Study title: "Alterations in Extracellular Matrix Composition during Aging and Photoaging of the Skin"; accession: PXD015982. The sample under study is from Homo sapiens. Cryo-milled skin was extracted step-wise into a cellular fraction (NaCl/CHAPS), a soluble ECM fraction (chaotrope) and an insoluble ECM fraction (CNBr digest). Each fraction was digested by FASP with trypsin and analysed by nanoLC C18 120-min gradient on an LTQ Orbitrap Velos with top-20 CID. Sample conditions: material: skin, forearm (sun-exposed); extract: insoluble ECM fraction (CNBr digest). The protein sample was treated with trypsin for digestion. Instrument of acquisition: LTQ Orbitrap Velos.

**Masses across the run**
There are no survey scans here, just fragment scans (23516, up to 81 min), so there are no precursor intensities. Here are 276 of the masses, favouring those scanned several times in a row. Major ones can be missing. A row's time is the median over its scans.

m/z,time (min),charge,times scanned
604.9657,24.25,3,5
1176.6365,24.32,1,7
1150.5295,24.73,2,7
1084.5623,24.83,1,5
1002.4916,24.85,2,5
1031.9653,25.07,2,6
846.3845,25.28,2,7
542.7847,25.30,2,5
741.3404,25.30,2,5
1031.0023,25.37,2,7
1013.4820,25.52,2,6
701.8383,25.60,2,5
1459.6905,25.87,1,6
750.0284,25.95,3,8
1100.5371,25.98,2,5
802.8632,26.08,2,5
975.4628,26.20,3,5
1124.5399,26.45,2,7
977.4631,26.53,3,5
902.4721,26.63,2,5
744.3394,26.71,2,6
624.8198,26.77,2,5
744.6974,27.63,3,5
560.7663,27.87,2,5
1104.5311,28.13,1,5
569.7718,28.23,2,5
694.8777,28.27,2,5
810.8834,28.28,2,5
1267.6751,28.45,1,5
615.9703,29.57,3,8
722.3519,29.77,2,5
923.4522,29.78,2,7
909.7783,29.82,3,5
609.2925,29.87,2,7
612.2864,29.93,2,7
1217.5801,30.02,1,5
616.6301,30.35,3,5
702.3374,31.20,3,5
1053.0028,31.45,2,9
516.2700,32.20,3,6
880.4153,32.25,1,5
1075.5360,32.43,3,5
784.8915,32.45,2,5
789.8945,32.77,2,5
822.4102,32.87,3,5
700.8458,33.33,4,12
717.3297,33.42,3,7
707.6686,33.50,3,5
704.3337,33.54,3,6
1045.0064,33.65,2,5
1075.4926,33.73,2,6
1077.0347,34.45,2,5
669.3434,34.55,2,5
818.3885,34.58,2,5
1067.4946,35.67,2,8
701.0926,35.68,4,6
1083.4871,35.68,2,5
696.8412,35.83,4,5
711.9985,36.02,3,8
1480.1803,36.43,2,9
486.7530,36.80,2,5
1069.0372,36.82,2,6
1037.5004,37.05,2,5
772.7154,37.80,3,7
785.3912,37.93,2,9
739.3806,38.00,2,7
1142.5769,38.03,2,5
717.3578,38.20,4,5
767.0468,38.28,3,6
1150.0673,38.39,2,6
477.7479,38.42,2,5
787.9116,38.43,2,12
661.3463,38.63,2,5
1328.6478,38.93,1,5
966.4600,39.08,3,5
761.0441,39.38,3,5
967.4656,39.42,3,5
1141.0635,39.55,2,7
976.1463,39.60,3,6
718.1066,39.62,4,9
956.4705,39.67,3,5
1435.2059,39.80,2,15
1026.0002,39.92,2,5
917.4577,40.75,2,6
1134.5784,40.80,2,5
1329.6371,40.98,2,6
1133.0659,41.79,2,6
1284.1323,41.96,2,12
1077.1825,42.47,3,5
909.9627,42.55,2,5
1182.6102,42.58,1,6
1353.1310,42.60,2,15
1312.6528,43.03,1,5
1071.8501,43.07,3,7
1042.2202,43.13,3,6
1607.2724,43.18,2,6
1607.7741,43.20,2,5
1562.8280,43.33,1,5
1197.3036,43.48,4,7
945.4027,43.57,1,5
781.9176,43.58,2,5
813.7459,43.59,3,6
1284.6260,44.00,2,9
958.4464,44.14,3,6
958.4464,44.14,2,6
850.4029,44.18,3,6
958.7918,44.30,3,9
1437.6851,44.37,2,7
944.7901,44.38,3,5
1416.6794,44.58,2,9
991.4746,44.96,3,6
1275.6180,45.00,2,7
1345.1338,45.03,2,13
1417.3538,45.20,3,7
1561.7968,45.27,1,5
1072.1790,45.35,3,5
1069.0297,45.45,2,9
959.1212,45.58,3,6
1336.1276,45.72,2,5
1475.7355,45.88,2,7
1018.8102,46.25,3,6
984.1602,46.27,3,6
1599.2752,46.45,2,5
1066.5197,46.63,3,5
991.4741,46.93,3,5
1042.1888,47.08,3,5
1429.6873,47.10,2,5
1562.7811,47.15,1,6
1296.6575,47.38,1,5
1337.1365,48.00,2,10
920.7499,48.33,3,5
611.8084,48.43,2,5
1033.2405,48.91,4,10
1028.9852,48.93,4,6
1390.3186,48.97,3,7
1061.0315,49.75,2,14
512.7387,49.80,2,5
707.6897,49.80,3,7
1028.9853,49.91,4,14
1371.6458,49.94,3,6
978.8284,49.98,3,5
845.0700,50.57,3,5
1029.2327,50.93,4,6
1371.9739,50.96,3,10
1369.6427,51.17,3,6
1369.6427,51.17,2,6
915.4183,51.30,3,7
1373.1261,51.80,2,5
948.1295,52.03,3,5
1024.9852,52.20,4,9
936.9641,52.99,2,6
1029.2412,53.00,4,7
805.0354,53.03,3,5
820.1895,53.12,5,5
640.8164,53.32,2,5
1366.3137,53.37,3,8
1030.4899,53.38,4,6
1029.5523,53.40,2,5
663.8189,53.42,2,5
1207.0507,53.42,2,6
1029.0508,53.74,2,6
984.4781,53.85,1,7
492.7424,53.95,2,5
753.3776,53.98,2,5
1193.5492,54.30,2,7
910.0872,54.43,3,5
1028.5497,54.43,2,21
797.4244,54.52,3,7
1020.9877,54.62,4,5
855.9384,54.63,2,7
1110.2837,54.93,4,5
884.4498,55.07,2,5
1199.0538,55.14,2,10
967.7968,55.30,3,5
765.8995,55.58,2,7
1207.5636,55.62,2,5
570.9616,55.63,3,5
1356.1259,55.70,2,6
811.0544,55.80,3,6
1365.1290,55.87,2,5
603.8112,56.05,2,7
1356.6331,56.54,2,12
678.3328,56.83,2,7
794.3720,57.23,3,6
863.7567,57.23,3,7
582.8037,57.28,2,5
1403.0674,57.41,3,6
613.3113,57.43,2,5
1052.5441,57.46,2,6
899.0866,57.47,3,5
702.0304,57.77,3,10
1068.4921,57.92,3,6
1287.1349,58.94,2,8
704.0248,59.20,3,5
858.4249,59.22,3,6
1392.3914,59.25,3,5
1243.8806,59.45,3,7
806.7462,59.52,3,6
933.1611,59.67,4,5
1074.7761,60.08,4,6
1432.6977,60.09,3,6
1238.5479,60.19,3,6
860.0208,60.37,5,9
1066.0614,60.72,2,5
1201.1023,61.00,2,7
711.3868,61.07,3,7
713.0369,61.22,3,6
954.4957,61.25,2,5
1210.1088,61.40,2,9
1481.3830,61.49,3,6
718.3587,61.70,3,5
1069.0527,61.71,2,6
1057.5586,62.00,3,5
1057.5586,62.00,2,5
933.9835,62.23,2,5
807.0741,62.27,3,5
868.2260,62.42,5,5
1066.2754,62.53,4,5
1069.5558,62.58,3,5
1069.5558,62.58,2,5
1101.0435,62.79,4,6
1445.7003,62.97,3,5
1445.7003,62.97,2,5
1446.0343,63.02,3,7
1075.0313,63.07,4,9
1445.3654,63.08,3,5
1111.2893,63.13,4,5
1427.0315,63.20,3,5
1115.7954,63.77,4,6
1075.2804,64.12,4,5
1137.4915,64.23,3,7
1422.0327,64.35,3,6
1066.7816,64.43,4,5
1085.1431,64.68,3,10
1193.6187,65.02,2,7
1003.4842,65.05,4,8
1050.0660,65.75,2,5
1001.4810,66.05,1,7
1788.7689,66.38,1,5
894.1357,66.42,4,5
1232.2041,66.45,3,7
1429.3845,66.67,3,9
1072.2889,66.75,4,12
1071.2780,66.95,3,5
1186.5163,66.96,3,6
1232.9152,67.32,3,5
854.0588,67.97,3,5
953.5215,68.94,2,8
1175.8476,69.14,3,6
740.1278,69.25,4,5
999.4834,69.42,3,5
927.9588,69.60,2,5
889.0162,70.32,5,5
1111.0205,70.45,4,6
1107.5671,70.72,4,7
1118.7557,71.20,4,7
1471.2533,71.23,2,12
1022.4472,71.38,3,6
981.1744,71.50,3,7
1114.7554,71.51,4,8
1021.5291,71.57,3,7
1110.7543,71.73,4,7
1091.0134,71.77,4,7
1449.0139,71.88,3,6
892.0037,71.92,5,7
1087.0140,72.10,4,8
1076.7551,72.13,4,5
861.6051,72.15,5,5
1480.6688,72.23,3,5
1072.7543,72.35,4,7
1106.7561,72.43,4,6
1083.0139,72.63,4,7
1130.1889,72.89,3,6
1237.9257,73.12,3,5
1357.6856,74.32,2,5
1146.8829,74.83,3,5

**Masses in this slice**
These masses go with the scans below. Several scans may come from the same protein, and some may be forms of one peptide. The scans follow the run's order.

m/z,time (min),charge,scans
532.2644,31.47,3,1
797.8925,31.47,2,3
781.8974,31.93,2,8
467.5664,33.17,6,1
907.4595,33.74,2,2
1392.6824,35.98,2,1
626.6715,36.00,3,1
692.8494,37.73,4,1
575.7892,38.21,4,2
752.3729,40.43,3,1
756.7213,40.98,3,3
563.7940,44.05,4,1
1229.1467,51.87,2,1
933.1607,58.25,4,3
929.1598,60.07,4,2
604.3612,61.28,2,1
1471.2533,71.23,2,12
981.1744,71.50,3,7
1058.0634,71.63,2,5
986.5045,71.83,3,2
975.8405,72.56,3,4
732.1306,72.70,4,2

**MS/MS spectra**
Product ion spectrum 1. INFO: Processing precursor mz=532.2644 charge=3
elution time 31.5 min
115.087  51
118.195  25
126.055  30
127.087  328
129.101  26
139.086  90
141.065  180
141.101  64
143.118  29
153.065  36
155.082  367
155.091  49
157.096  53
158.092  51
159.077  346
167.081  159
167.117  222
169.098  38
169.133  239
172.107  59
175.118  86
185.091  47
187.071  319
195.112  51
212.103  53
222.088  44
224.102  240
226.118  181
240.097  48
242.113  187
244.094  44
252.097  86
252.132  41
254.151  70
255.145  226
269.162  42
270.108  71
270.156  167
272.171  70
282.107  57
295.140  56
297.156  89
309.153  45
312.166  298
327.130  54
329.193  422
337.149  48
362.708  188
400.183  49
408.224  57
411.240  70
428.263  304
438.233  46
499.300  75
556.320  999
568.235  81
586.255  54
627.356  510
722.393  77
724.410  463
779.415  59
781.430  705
Likeliest peptide: GETGP[Oxidation]SGP[Oxidation]VGPAGAVGPR, 0.50; anything else, 0.50
Source protein: Collagen alpha-2(I) chain (COL1A2, P08123), if the peptide is right
Ions assigned:
ion	m/z
int(GP-CO)	127.087
int(VG-CO)	129.101
int(PA-CO)	141.101
int(GP)	155.082
int(VG)	157.096
y1-NH3	158.092
a2	159.077
int(PA)	169.098
y1	175.118
b2	187.071
int(GPA)	226.118
int(VGP)	254.151
y2-NH3	255.145
b3-H2O	270.108
y2	272.171
int(PAGA)	297.156
y3-NH3	312.166
b4-H2O	327.130
y3	329.193
y8++	362.708
y4-NH3	411.240
y4	428.263
int(P[Oxidation]VGPA)	438.233
y5	499.300
y6	556.320
y7	627.356
y8	724.410
y9	781.430

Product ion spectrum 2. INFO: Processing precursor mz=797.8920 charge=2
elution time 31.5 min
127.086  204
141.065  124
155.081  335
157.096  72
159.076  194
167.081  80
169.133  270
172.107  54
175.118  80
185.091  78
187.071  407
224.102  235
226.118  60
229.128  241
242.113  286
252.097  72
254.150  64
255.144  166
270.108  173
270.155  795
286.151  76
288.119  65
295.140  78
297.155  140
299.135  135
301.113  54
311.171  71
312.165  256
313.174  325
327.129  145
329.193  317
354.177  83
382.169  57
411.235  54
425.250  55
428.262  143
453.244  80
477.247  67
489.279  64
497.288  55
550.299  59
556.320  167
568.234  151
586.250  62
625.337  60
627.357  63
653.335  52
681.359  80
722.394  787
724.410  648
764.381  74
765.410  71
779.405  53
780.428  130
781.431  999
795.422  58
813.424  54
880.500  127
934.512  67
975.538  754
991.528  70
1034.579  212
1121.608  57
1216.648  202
Likeliest peptide: unknown

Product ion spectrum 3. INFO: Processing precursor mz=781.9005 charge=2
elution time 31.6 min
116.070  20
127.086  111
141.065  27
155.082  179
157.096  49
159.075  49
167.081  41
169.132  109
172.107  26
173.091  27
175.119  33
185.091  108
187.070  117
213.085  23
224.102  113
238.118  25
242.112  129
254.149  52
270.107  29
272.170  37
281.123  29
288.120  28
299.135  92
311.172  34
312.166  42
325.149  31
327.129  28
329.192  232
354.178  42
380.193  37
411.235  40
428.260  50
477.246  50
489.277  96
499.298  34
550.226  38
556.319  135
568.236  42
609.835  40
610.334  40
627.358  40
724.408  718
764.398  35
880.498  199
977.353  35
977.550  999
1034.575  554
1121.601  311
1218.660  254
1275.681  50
Likeliest peptide: GETGPSGPVGPAGAVGPR, 0.99
Source protein: Collagen alpha-2(I) chain (COL1A2, P08123)
Ions assigned:
ion	m/z
int(GP-CO)	127.086
int(GP)	155.082
int(VG)	157.096
a2	159.075
int(PS-H2O)	167.081
y1	175.119
int(PS)	185.091
b2	187.070
int(GPS-H2O)	224.102
int(GPS)	242.112
int(GPV)	254.149
b3-H2O	270.107
y2	272.170
b3	288.120
int(GPSG)	299.135
int(GPVG)	311.172
y3-NH3	312.166
b4-H2O	327.129
y3	329.192
y4-NH3	411.235
y4	428.260
y11++	489.277
y5	499.298
y6	556.319
b7-H2O	568.236
y14++	609.835
y7-NH3	610.334
y7	627.358
y8	724.408
y9-NH3	764.398
y10	880.498
y11	977.550
y12	1034.575
y13	1121.601
y14	1218.660
y15	1275.681

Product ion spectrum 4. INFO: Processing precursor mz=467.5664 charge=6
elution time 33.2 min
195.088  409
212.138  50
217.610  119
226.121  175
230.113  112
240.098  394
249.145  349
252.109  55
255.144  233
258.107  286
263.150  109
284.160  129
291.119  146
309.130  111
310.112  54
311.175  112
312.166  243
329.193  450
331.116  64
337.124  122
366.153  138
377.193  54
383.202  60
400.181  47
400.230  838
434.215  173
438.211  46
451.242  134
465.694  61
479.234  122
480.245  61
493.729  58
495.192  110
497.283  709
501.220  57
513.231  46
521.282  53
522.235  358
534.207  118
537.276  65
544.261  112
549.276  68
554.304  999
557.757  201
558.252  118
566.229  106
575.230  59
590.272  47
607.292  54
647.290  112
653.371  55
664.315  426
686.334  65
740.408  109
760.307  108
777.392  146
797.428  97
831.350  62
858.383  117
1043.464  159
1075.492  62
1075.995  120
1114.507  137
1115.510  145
Likeliest peptide: GHNGLQGLP[Oxidation]GIAGHHGDQGAP[Oxidation]GSVGPAGPR, 0.35; anything else, 0.65
Source protein: Collagen alpha-2(I) chain (COL1A2, P08123), if the peptide is right
Ions assigned:
ion	m/z
b2	195.088
int(P[Oxidation]GS-H2O)	240.098
y5++	249.145
int(HN)	252.109
y2-NH3	255.144
int(P[Oxidation]GS)	258.107
int(GLP[Oxidation])	284.160
b3-H2O	291.119
b3	309.130
int(HGD)	310.112
y3-NH3	312.166
y3	329.193
b4	366.153
y4-NH3	383.202
y4	400.230
a5	451.242
b5	479.234
y5	497.283
y6-NH3	537.276
int(P[Oxidation]GIAGH)	549.276
y6	554.304
b6-NH3	590.272
b6	607.292
b7-NH3	647.290
y7	653.371
b7	664.315
y8	740.408
b8	777.392
y9	797.428
b24-NH3++	1115.510

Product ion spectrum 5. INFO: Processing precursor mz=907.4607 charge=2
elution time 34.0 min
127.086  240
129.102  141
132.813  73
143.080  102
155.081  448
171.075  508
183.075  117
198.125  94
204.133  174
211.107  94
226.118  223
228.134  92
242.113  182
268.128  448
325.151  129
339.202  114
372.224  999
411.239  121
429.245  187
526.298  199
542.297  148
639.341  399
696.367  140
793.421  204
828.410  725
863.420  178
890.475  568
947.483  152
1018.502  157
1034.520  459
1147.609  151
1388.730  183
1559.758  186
Likeliest peptide: TGPP[Oxidation]GPSGISGPPGPP[Oxidation]GPAGK, 0.60; TGPP[Oxidation]GPSGISGPPGP[Oxidation]PGPAGK, 0.10; anything else, 0.30
Localization is not certain.
Source protein: Collagen alpha-2(I) chain (COL1A2, P08123), if the peptide is right
Ions assigned for the leading candidate:
ion	m/z
int(GP-CO)	127.086
y1-H2O	129.102
int(P[Oxidation]G-CO)	143.080
int(GP)	155.081
int(P[Oxidation]G)	171.075
y2	204.133
int(PP[Oxidation])	211.107
int(GPA)	226.118
a3	228.134
int(GPS)	242.113
int(GPP[Oxidation])	268.128
int(GPP[Oxidation]G)	325.151
y4	372.224
y5	429.245
y6	542.297
y7	639.341
y8	696.367
y9	793.421
y19++	828.410
y10	890.475
y11	947.483
y12	1034.520
y13	1147.609
y16	1388.730

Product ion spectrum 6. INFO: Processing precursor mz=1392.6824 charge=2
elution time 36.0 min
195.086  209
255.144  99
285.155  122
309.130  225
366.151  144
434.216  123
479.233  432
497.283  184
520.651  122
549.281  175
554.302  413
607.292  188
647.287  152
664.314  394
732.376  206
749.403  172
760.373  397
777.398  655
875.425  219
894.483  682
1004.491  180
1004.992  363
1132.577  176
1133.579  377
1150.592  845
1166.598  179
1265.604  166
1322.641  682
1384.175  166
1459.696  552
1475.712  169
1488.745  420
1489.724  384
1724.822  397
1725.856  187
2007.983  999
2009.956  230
Likeliest peptide: GHNGLQGLP[Oxidation]GIAGHHGDQGAPGSVGPAGPR, 0.70; anything else, 0.30
Source protein: Collagen alpha-2(I) chain (COL1A2, P08123), if the peptide is right
Ions assigned:
ion	m/z
b2	195.086
y2-NH3	255.144
int(NGL)	285.155
b3	309.130
b4	366.151
b5	479.233
y5	497.283
y6	554.302
b6	607.292
b7-NH3	647.287
b7	664.314
a8	749.403
b16++	760.373
b8	777.398
y10	894.483
y22++	1004.491
y22++ M+1	1004.992
y13-H2O	1132.577
y13-NH3	1133.579
y13	1150.592
y14	1265.604
y15	1322.641
precursor-NH3++	1384.175
y16	1459.696
y19	1724.822
y22	2007.983

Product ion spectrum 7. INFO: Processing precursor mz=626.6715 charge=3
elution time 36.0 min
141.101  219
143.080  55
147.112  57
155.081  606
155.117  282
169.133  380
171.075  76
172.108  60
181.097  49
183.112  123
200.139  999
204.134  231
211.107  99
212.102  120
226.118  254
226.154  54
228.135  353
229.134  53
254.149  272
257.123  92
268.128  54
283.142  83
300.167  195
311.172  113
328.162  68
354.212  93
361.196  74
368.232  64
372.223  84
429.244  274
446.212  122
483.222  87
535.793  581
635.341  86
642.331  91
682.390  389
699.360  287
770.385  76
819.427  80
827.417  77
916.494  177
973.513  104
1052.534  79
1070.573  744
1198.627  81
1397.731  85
Likeliest peptide: NIGPVGAAGAPGPHGPVGPAGK, 0.99
Source protein: Collagen alpha-2(I) chain (COL1A2, P08123)
Ions assigned:
ion	m/z
int(AA)	143.080
y1	147.112
int(GP)	155.081
a2	200.139
y2	204.134
b2-NH3	211.107
int(GAP)	226.118
b2	228.135
int(GPV)	254.149
int(GAAG)	257.123
b3-NH3	268.128
int(GPVG)	311.172
y4-H2O	354.212
y4	372.223
y5	429.244
int(PGPHG)	446.212
y12++	535.793
y15++	635.341
y8	682.390
y17++	699.360
y10	916.494
y11	973.513
y12	1070.573
y14	1198.627
y17	1397.731

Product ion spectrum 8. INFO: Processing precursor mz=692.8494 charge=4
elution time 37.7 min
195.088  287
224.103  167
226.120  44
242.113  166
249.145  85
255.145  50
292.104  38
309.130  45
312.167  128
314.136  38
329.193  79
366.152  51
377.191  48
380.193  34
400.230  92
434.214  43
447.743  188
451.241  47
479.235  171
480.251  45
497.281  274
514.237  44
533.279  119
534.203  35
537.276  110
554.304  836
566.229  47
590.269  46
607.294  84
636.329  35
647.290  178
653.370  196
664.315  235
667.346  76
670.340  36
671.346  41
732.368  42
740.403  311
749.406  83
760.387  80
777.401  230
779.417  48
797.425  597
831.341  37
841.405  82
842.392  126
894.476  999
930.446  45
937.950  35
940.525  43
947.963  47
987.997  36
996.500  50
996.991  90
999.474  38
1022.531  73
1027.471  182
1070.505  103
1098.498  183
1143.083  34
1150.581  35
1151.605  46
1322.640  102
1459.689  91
Likeliest peptide: GHNGLQGLPGIAGHHGDQGAPGSVGPAGPR, 0.99
Source protein: Collagen alpha-2(I) chain (COL1A2, P08123)
Ions assigned:
ion	m/z
b2	195.088
int(PGS-H2O)	224.103
int(GAP)	226.120
int(PGS)	242.113
y5++	249.145
y2-NH3	255.145
b3-NH3	292.104
b3	309.130
y3-NH3	312.167
y3	329.193
b4	366.152
b8-H2O++	380.193
y4	400.230
y10++	447.743
a5	451.241
b5	479.235
y5-NH3	480.251
y5	497.281
int(PGIAGH)	533.279
y6-NH3	537.276
y6	554.304
b6-NH3	590.269
b6	607.294
b7-NH3	647.290
y7	653.370
b7	664.315
y8	740.403
a8	749.406
b8	777.401
y9-H2O	779.417
y9	797.425
y10	894.476
b20++	937.950
y21++	947.963
y22++	996.500
y12	1022.531
y15	1322.640
y16	1459.689

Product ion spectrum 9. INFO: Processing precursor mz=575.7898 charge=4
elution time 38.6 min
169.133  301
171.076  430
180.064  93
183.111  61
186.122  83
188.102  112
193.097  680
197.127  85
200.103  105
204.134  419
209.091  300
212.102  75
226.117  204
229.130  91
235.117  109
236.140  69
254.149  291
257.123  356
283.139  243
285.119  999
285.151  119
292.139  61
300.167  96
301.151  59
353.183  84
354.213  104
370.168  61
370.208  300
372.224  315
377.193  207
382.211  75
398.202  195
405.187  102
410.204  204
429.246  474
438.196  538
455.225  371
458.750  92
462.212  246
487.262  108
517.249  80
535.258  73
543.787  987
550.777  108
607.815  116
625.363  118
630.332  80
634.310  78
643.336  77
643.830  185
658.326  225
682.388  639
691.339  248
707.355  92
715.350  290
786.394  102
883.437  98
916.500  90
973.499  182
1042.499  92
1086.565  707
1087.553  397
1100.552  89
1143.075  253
Likeliest peptide: GYP[Oxidation]GNIGP[Oxidation]VGAAGAP[Oxidation]GPHGPVGPAGK, 0.30; anything else, 0.70
Source protein: Collagen alpha-2(I) chain (COL1A2, P08123), if the peptide is right
Ions assigned:
ion	m/z
y2-H2O	186.122
a2	193.097
int(GAA)	200.103
y2	204.134
int(GPA)	226.117
int(GPV)	254.149
int(GAAG)	257.123
int(GPAG)	283.139
int(P[Oxidation]GN)	285.119
int(GPH)	292.139
y4-H2O	354.213
y4	372.224
int(P[Oxidation]GNI)	398.202
int(P[Oxidation]GPH)	405.187
y5	429.246
int(P[Oxidation]GNIG)	455.225
y10++	458.750
int(P[Oxidation]GPHG)	462.212
y11++	487.262
y12++	543.787
y14++	607.815
y7	625.363
y15++	643.336
y8	682.388
y17++	707.355
y10	916.500
y12	1086.565

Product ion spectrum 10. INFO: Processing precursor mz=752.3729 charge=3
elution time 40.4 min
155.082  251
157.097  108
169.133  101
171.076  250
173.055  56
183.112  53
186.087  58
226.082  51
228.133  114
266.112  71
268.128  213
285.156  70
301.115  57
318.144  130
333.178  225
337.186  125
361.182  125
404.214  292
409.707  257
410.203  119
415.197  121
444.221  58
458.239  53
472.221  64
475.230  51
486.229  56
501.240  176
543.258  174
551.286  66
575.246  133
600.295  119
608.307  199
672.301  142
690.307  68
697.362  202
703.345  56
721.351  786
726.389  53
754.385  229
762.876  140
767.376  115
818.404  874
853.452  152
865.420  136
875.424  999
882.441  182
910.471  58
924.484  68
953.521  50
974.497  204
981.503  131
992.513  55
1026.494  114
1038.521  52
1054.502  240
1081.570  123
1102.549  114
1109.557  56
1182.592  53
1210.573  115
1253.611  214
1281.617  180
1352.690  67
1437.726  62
Likeliest peptide: GDQGPVGRTGEVGAVGPP[Oxidation]GFAGEK, 0.90
Source protein: Collagen alpha-2(I) chain (COL1A2, P08123)
Ions assigned:
ion	m/z
int(GP)	155.082
int(VG)	157.097
int(P[Oxidation]G)	171.076
b2	173.055
int(QG)	186.087
int(VGA)	228.133
int(GPP[Oxidation])	268.128
int(GAVG)	285.156
b3	301.115
int(P[Oxidation]GF)	318.144
y3	333.178
y7++	361.182
y4	404.214
y8++	409.707
int(PP[Oxidation]GF)	415.197
int(RTGE)	444.221
y12-NH3++	543.258
y5	551.286
int(P[Oxidation]GFAGE)	575.246
y6	608.307
y7-H2O	703.345
y7	721.351
b8	767.376
y8	818.404
y9	875.424
y10	974.497
a11	1026.494
b11	1054.502
y12	1102.549
a13	1182.592
b13	1210.573
b14	1281.617
b16	1437.726

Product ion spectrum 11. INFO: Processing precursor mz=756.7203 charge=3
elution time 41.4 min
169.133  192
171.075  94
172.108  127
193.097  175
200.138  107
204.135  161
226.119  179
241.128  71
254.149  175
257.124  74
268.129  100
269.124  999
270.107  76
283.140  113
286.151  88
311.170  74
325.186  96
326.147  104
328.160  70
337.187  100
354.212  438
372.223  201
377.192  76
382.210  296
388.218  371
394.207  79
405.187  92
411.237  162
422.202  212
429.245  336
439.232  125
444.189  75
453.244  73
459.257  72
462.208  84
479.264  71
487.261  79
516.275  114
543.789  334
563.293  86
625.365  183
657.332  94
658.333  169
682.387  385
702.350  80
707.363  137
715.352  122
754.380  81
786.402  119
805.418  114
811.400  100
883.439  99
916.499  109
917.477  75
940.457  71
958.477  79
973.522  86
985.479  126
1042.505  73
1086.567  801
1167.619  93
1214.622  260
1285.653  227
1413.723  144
Likeliest peptide: GYPGNIGPVGAAGAP[Oxidation]GPHGPVGPAGK, 0.40; anything else, 0.60
Source protein: Collagen alpha-2(I) chain (COL1A2, P08123), if the peptide is right
Ions assigned:
ion	m/z
a2	193.097
y2	204.135
int(GPA)	226.119
int(GPV)	254.149
int(GAAG)	257.124
int(P[Oxidation]GP)	268.129
int(PGN)	269.124
int(GPAG)	283.140
int(GPVG)	311.170
int(PVGA)	325.186
y4-H2O	354.212
y4	372.223
int(PGNI)	382.210
int(P[Oxidation]GPH)	405.187
y5	429.245
int(PGNIG)	439.232
int(PVGAAG)	453.244
int(P[Oxidation]GPHG)	462.208
int(PVGPAG)	479.264
y11++	487.261
y12++	543.789
y7	625.365
y8	682.387
y17++	707.363
y19++	805.418
y10	916.499
b22-NH3++	940.457
y11	973.522
y12	1086.567
y14	1214.622
y15	1285.653
y17	1413.723

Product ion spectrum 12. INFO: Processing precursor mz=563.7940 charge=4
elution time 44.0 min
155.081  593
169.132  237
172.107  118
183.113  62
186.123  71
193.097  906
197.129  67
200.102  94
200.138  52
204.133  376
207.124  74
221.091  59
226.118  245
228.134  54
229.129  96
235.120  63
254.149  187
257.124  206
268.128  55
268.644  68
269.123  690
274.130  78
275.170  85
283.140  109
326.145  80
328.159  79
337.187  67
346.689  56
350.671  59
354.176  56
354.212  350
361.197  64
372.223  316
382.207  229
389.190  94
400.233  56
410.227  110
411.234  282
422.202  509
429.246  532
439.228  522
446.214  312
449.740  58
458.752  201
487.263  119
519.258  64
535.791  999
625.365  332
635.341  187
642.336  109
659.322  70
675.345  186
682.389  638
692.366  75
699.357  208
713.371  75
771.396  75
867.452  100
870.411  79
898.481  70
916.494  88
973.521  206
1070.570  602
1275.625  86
Against scan 7, the neutral mass is about 374.15 Da heavier. Shared peaks include scan 7's y4, y5, y8, y10, y11, y12, y12++ and y15++.
Likeliest peptide: GYPGNIGPVGAAGAPGPHGPVGPAGK, 0.99
Source protein: Collagen alpha-2(I) chain (COL1A2, P08123)
Ions assigned:
ion	m/z
int(PG)	155.081
int(PV-CO)	169.132
y2-H2O	186.123
a2	193.097
int(PV)	197.129
int(GAA)	200.102
int(NI-CO)	200.138
y2	204.133
int(PH-CO)	207.124
b2	221.091
int(GAP)	226.118
int(NI)	228.134
int(PH)	235.120
int(GPV)	254.149
int(GAAG)	257.124
int(PGN)	269.123
y3	275.170
int(GAPG)	283.140
y4-H2O	354.212
y4	372.223
int(PGNI)	382.207
int(PGPH)	389.190
y9++	410.227
y5	429.246
int(PGNIG)	439.228
int(PGPHG)	446.214
y10++	458.752
y11++	487.263
y12++	535.791
y7	625.365
y15++	635.341
y8	682.389
y10	916.494
y11	973.521
y12	1070.570

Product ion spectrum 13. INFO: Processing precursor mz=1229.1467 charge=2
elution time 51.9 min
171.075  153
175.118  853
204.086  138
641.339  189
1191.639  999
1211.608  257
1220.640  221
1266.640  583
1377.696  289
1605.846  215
Likeliest peptide: GERGLP[Oxidation]GVAGAVGEP[Oxidation]GPLGIAGPP[Oxidation]GAR, 0.35; anything else, 0.65
Source protein: Collagen alpha-2(I) chain (COL1A2, P08123), if the peptide is right
Ions assigned:
ion	m/z
int(P[Oxidation]G)	171.075
y1	175.118
y7	641.339
y13	1191.639
precursor-NH3++	1220.640
b14	1266.640
y15	1377.696

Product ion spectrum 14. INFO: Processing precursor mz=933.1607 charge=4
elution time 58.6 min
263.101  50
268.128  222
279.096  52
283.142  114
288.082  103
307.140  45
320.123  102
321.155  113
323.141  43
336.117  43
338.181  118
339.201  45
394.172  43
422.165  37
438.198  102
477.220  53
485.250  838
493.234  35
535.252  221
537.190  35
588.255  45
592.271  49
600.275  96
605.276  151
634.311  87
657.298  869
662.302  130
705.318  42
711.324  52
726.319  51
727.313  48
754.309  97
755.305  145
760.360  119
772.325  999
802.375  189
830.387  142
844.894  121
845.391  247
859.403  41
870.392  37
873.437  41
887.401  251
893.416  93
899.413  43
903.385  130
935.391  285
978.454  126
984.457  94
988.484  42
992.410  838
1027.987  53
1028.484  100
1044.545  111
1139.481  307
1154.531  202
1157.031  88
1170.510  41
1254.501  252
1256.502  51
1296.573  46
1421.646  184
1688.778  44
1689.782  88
Likeliest peptide: GPQGHQGPAGPP[Oxidation]GPP[Oxidation]GPP[Oxidation]GPP[Oxidation]GVSGGGYDFGYDGDFYR, 0.70; anything else, 0.30
Source protein: Collagen alpha-2(I) chain (COL1A2, P08123), if the peptide is right
Ions assigned:
ion	m/z
int(DF)	263.101
int(GPP[Oxidation])	268.128
int(YD)	279.096
b3	283.142
int(DGD)	288.082
int(DFG)	320.123
y2-NH3	321.155
int(GYD)	336.117
y2	338.181
int(P[Oxidation]GPP[Oxidation]G)	438.198
b5	477.220
y3	485.250
int(PP[Oxidation]GPP[Oxidation]G)	535.252
b6-NH3	588.255
y4	600.275
b6	605.276
y5	657.298
b7	662.302
b16++	711.324
y6-H2O	754.309
y6-NH3	755.305
y6	772.325
b9	830.387
b19++	844.894
b10-NH3	870.392
b10	887.401
b20++	893.416
y7	935.391
b22++	978.454
b11	984.457
y8	992.410
b23++	1027.987
b23++ M+1	1028.484
y9	1139.481
b13	1154.531
b27++	1157.031
y10	1254.501
b16	1421.646
b19	1688.778
b19 M+1	1689.782

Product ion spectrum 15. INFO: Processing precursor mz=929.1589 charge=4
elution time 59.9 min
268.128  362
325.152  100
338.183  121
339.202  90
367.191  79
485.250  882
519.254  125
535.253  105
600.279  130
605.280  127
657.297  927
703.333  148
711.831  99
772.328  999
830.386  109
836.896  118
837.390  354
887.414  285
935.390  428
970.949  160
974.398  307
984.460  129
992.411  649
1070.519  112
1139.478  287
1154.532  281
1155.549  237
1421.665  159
Likeliest peptide: GPQGHQGPAGPP[Oxidation]GPP[Oxidation]GPPGP[Oxidation]PGVSGGGYDFGYDGDFYR, 0.10; GPQGHQGPAGPP[Oxidation]GP[Oxidation]PGPPGPP[Oxidation]GVSGGGYDFGYDGDFYR, 0.10; GPQGHQGPAGPP[Oxidation]GPPGPP[Oxidation]GP[Oxidation]PGVSGGGYDFGYDGDFYR, 0.10; anything else, 0.70
Localization is not certain.
Source protein: Collagen alpha-2(I) chain (COL1A2, P08123), if the peptide is right
Ions assigned for the leading candidate:
ion	m/z
int(GPP[Oxidation])	268.128
int(GPP[Oxidation]G)	325.152
y2	338.183
y3	485.250
int(PP[Oxidation]GPPG)	519.254
int(PP[Oxidation]GPP[Oxidation]G)	535.253
y4	600.279
b6	605.280
y5	657.297
y6	772.328
b9	830.386
b19++	836.896
b10	887.414
y7	935.390
y8-H2O	974.398
b11	984.460
y8	992.411
y9	1139.478
b13	1154.532
b16	1421.665

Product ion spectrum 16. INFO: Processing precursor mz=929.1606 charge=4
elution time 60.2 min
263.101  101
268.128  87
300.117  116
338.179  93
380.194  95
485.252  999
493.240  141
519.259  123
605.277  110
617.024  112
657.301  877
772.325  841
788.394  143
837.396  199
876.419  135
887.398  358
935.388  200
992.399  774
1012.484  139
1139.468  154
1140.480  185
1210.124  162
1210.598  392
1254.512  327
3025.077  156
Likeliest peptide: unassigned

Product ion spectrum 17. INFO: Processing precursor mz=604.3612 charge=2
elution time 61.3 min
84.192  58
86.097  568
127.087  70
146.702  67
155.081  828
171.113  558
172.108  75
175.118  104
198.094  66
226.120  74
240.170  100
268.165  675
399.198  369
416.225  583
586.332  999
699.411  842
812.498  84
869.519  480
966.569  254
Likeliest peptide: LGAPGILGLPGSR, 0.99
Source protein: Collagen alpha-2(I) chain (COL1A2, P08123)
Ions assigned:
ion	m/z
Imm-L/I	86.097
int(PG-CO)	127.087
int(PG)	155.081
b2	171.113
y1	175.118
int(GAP)	226.120
int(PGI)	268.165
y4-NH3	399.198
y4	416.225
y6	586.332
y7	699.411
y8	812.498
y9	869.519
y10	966.569

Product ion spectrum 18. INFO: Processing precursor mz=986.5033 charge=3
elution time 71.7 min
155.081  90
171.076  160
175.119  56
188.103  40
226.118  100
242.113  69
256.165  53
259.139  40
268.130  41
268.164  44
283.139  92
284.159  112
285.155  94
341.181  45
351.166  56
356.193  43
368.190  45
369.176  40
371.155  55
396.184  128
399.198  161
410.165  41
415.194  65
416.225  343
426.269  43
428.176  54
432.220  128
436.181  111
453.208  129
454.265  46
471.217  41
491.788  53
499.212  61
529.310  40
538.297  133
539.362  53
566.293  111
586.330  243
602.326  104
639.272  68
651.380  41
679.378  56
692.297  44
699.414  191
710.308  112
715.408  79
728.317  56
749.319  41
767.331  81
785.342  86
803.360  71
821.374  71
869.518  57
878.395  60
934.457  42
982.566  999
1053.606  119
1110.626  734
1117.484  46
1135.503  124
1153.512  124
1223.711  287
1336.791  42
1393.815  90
Relative to scan 17, the neutral mass is about 1749.78 Da heavier. The peaks in common include that scan's y1, y4, y6, y7 and y9.
Likeliest peptide: GPSGEAGTAGPP[Oxidation]GTP[Oxidation]GP[Oxidation]QGLLGAP[Oxidation]GILGLPGSR, 0.70; anything else, 0.30
Source protein: Collagen alpha-2(I) chain (COL1A2, P08123), if the peptide is right
Ions assigned:
ion	m/z
b2	155.081
int(P[Oxidation]G)	171.076
y1	175.119
int(AGP)	226.118
b3	242.113
int(GPP[Oxidation])	268.130
int(GLP)	268.164
int(P[Oxidation]GI)	284.159
y6-NH3++	285.155
int(PP[Oxidation]GT)	369.176
int(PSGE)	371.155
y4-NH3	399.198
b5-H2O	410.165
y4	416.225
b5	428.176
int(P[Oxidation]GILG)	454.265
a6	471.217
y10++	491.788
b6	499.212
y5	529.310
y6	586.330
b8-H2O	639.272
y7	699.414
b9-H2O	710.308
b9	728.317
b10-H2O	767.331
b10	785.342
y9	869.518
y10	982.566
y11	1053.606
y12	1110.626
b14-H2O	1135.503
b14	1153.512
y13	1223.711
y14	1336.791
y15	1393.815

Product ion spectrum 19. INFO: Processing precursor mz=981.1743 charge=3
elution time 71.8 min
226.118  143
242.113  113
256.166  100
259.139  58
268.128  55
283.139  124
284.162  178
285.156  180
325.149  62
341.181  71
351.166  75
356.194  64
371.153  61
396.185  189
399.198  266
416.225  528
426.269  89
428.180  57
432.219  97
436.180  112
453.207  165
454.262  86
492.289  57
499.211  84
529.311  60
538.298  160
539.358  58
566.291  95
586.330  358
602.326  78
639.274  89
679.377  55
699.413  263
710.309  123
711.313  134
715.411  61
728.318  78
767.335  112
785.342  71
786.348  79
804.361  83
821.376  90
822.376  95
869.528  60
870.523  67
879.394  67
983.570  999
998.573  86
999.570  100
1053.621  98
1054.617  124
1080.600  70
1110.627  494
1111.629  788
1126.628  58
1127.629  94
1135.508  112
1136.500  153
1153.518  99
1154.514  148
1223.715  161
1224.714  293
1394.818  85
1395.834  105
Likeliest peptide: GPSGEAGTAGPP[Oxidation]GTP[Oxidation]GPQGLLGAP[Oxidation]GILGLPGSR, 0.35; anything else, 0.65
Source protein: Collagen alpha-2(I) chain (COL1A2, P08123), if the peptide is right
Ions assigned:
ion	m/z
int(AGP)	226.118
b3	242.113
int(GPP[Oxidation])	268.128
int(GPQ)	283.139
int(P[Oxidation]GI)	284.162
y6-NH3++	285.156
int(GPP[Oxidation]G)	325.149
int(P[Oxidation]GPQ)	396.185
y4-NH3	399.198
y4	416.225
b5	428.180
int(P[Oxidation]GPQG)	453.207
b6	499.211
y5	529.311
int(P[Oxidation]GPQGL)	566.291
y6	586.330
b8-H2O	639.274
y7	699.413
b9-H2O	710.309
b9	728.318
b10-H2O	767.335
b10	785.342
y9	869.528
y11	1053.621
y11 M+1	1054.617
y12	1110.627
b14-H2O	1135.508
b14	1153.518
y13	1223.715

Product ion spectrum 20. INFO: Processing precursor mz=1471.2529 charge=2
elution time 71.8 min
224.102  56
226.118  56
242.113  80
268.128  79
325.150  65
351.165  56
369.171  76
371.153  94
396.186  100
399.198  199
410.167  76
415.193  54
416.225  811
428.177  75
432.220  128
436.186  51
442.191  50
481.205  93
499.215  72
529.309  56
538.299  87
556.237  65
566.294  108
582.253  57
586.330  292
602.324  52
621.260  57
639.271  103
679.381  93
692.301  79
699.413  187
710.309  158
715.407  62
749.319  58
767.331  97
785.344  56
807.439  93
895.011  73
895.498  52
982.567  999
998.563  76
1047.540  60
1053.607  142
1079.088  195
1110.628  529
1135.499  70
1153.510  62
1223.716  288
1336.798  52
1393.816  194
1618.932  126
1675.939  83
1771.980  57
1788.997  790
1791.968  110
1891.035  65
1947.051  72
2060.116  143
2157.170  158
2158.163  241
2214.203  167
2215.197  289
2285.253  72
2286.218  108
Relative to scan 17, the neutral mass is about 1733.78 Da heavier. The peaks in common include that scan's y4, y6 and y7.
Likeliest peptide: GPSGEAGTAGPP[Oxidation]GTP[Oxidation]GPQGLLGAP[Oxidation]GILGLPGSR, 0.70; anything else, 0.30
Source protein: Collagen alpha-2(I) chain (COL1A2, P08123), if the peptide is right
Ions assigned:
ion	m/z
b3-H2O	224.102
int(PQ)	226.118
b3	242.113
int(GPP[Oxidation])	268.128
int(GPP[Oxidation]G)	325.150
int(PSGE)	371.153
int(P[Oxidation]GPQ)	396.186
y4-NH3	399.198
b5-H2O	410.167
y4	416.225
b5	428.177
int(PSGEA)	442.191
b6-H2O	481.205
b6	499.215
y5	529.309
b7	556.237
int(P[Oxidation]GPQGL)	566.294
y6	586.330
b8-H2O	639.271
y7	699.413
b9-H2O	710.309
b10-H2O	767.331
b10	785.344
y19++	895.011
y10	982.567
y11	1053.607
y23++	1079.088
y12	1110.628
b14-H2O	1135.499
b14	1153.510
y13	1223.716
y14	1336.798
y15	1393.816
y17	1618.932
y18	1675.939
y19-NH3	1771.980
y19	1788.997
y21	1947.051
y22	2060.116
y23	2157.170
y23 M+1	2158.163
y24	2214.203
y24 M+1	2215.197
y25	2285.253

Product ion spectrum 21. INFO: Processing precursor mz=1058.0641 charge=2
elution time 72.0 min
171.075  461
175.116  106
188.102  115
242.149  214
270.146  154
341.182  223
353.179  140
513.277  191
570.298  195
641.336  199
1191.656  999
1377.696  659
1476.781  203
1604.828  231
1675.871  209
Likeliest peptide: GLP[Oxidation]GVAGAVGEP[Oxidation]GPLGIAGPP[Oxidation]GAR, 0.35; anything else, 0.65
Source protein: Collagen alpha-2(I) chain (COL1A2, P08123), if the peptide is right
Ions assigned:
ion	m/z
int(P[Oxidation]G)	171.075
y1	175.116
int(GIA)	242.149
int(P[Oxidation]GV)	270.146
b4	341.182
y5	513.277
y6	570.298
y7	641.336
y13	1191.656
y15	1377.696
y16	1476.781
y18	1604.828
y19	1675.871

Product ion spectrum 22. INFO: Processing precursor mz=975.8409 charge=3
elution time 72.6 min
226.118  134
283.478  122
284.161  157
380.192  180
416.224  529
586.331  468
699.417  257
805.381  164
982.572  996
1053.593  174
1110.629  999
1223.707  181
Likeliest peptide: GPSGEAGTAGPP[Oxidation]GTPGPQGLLGAP[Oxidation]GILGLPGSR, 0.20; GPSGEAGTAGPPGTP[Oxidation]GPQGLLGAP[Oxidation]GILGLPGSR, 0.20; anything else, 0.60
Localization is not certain.
Source protein: Collagen alpha-2(I) chain (COL1A2, P08123), if the peptide is right
Ions assigned for the leading candidate:
ion	m/z
int(PQ)	226.118
int(P[Oxidation]GI)	284.161
int(PGPQ)	380.192
y4	416.224
y6	586.331
y7	699.417
y10	982.572
y11	1053.593
y12	1110.629
y13	1223.707

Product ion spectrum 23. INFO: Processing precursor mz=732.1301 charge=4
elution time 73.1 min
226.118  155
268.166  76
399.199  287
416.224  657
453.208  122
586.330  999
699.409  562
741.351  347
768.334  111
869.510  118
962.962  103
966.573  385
Likeliest peptide: GPSGEAGTAGPP[Oxidation]GTP[Oxidation]GPQGLLGAPGILGLPGSR, 0.30; anything else, 0.70
Source protein: Collagen alpha-2(I) chain (COL1A2, P08123), if the peptide is right
Ions assigned:
ion	m/z
int(PQ)	226.118
int(PGI)	268.166
y4-NH3	399.199
y4	416.224
int(P[Oxidation]GPQG)	453.208
y6	586.330
y7	699.409
y9	869.510
y10	966.573

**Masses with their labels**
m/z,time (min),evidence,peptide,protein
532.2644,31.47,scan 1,GETGP[Oxidation]SGP[Oxidation]VGPAGAVGPR (uncertain),"COL1A2, if the peptide is right"
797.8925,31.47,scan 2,not assigned,-
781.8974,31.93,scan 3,GETGPSGPVGPAGAVGPR,COL1A2
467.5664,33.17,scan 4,GHNGLQGLP[Oxidation]GIAGHHGDQGAP[Oxidation]GSVGPAGPR (only a guess),"COL1A2, if the peptide is right"
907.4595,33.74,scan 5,TGPP[Oxidation]GPSGISGPPGPP[Oxidation]GPAGK (uncertain),"COL1A2, if the peptide is right"
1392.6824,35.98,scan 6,GHNGLQGLP[Oxidation]GIAGHHGDQGAPGSVGPAGPR (uncertain),"COL1A2, if the peptide is right"
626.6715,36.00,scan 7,NIGPVGAAGAPGPHGPVGPAGK,COL1A2
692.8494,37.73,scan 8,GHNGLQGLPGIAGHHGDQGAPGSVGPAGPR,COL1A2
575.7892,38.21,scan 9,GYP[Oxidation]GNIGP[Oxidation]VGAAGAP[Oxidation]GPHGPVGPAGK (only a guess),"COL1A2, if the peptide is right"
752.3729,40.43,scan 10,GDQGPVGRTGEVGAVGPP[Oxidation]GFAGEK,COL1A2
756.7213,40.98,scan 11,GYPGNIGPVGAAGAP[Oxidation]GPHGPVGPAGK (only a guess),"COL1A2, if the peptide is right"
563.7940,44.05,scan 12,GYPGNIGPVGAAGAPGPHGPVGPAGK,COL1A2
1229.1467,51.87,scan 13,GERGLP[Oxidation]GVAGAVGEP[Oxidation]GPLGIAGPP[Oxidation]GAR (only a guess),"COL1A2, if the peptide is right"
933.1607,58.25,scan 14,GPQGHQGPAGPP[Oxidation]GPP[Oxidation]GPP[Oxidation]GPP[Oxidation]GVSGGGYDFGYDGDFYR (uncertain),"COL1A2, if the peptide is right"
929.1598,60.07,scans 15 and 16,GPQGHQGPAGPP[Oxidation]GPP[Oxidation]GPPGP[Oxidation]PGVSGGGYDFGYDGDFYR (only a guess),"COL1A2, if the peptide is right"
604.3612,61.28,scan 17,LGAPGILGLPGSR,COL1A2
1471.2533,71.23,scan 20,GPSGEAGTAGPP[Oxidation]GTP[Oxidation]GPQGLLGAP[Oxidation]GILGLPGSR (uncertain),"COL1A2, if the peptide is right"
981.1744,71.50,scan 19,GPSGEAGTAGPP[Oxidation]GTP[Oxidation]GPQGLLGAP[Oxidation]GILGLPGSR (only a guess),"COL1A2, if the peptide is right"
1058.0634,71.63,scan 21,GLP[Oxidation]GVAGAVGEP[Oxidation]GPLGIAGPP[Oxidation]GAR (only a guess),"COL1A2, if the peptide is right"
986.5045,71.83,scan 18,GPSGEAGTAGPP[Oxidation]GTP[Oxidation]GP[Oxidation]QGLLGAP[Oxidation]GILGLPGSR (uncertain),"COL1A2, if the peptide is right"
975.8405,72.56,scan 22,GPSGEAGTAGPP[Oxidation]GTPGPQGLLGAP[Oxidation]GILGLPGSR (only a guess),"COL1A2, if the peptide is right"
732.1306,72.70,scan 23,GPSGEAGTAGPP[Oxidation]GTP[Oxidation]GPQGLLGAPGILGLPGSR (only a guess),"COL1A2, if the peptide is right"

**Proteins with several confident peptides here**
- Scans 3, 7, 8, 10, 12 and 17: 6 peptides of Collagen alpha-2(I) chain (COL1A2, P08123). These scans cover residues 823-846, 867-879, 949-974, 979-996 and 1024-1053 of its 1366 residues. Scans 1, 4, 5, 6, 9, 11, 13, 14, 15, 18, 19, 20, 21, 22 and 23 may belong here too.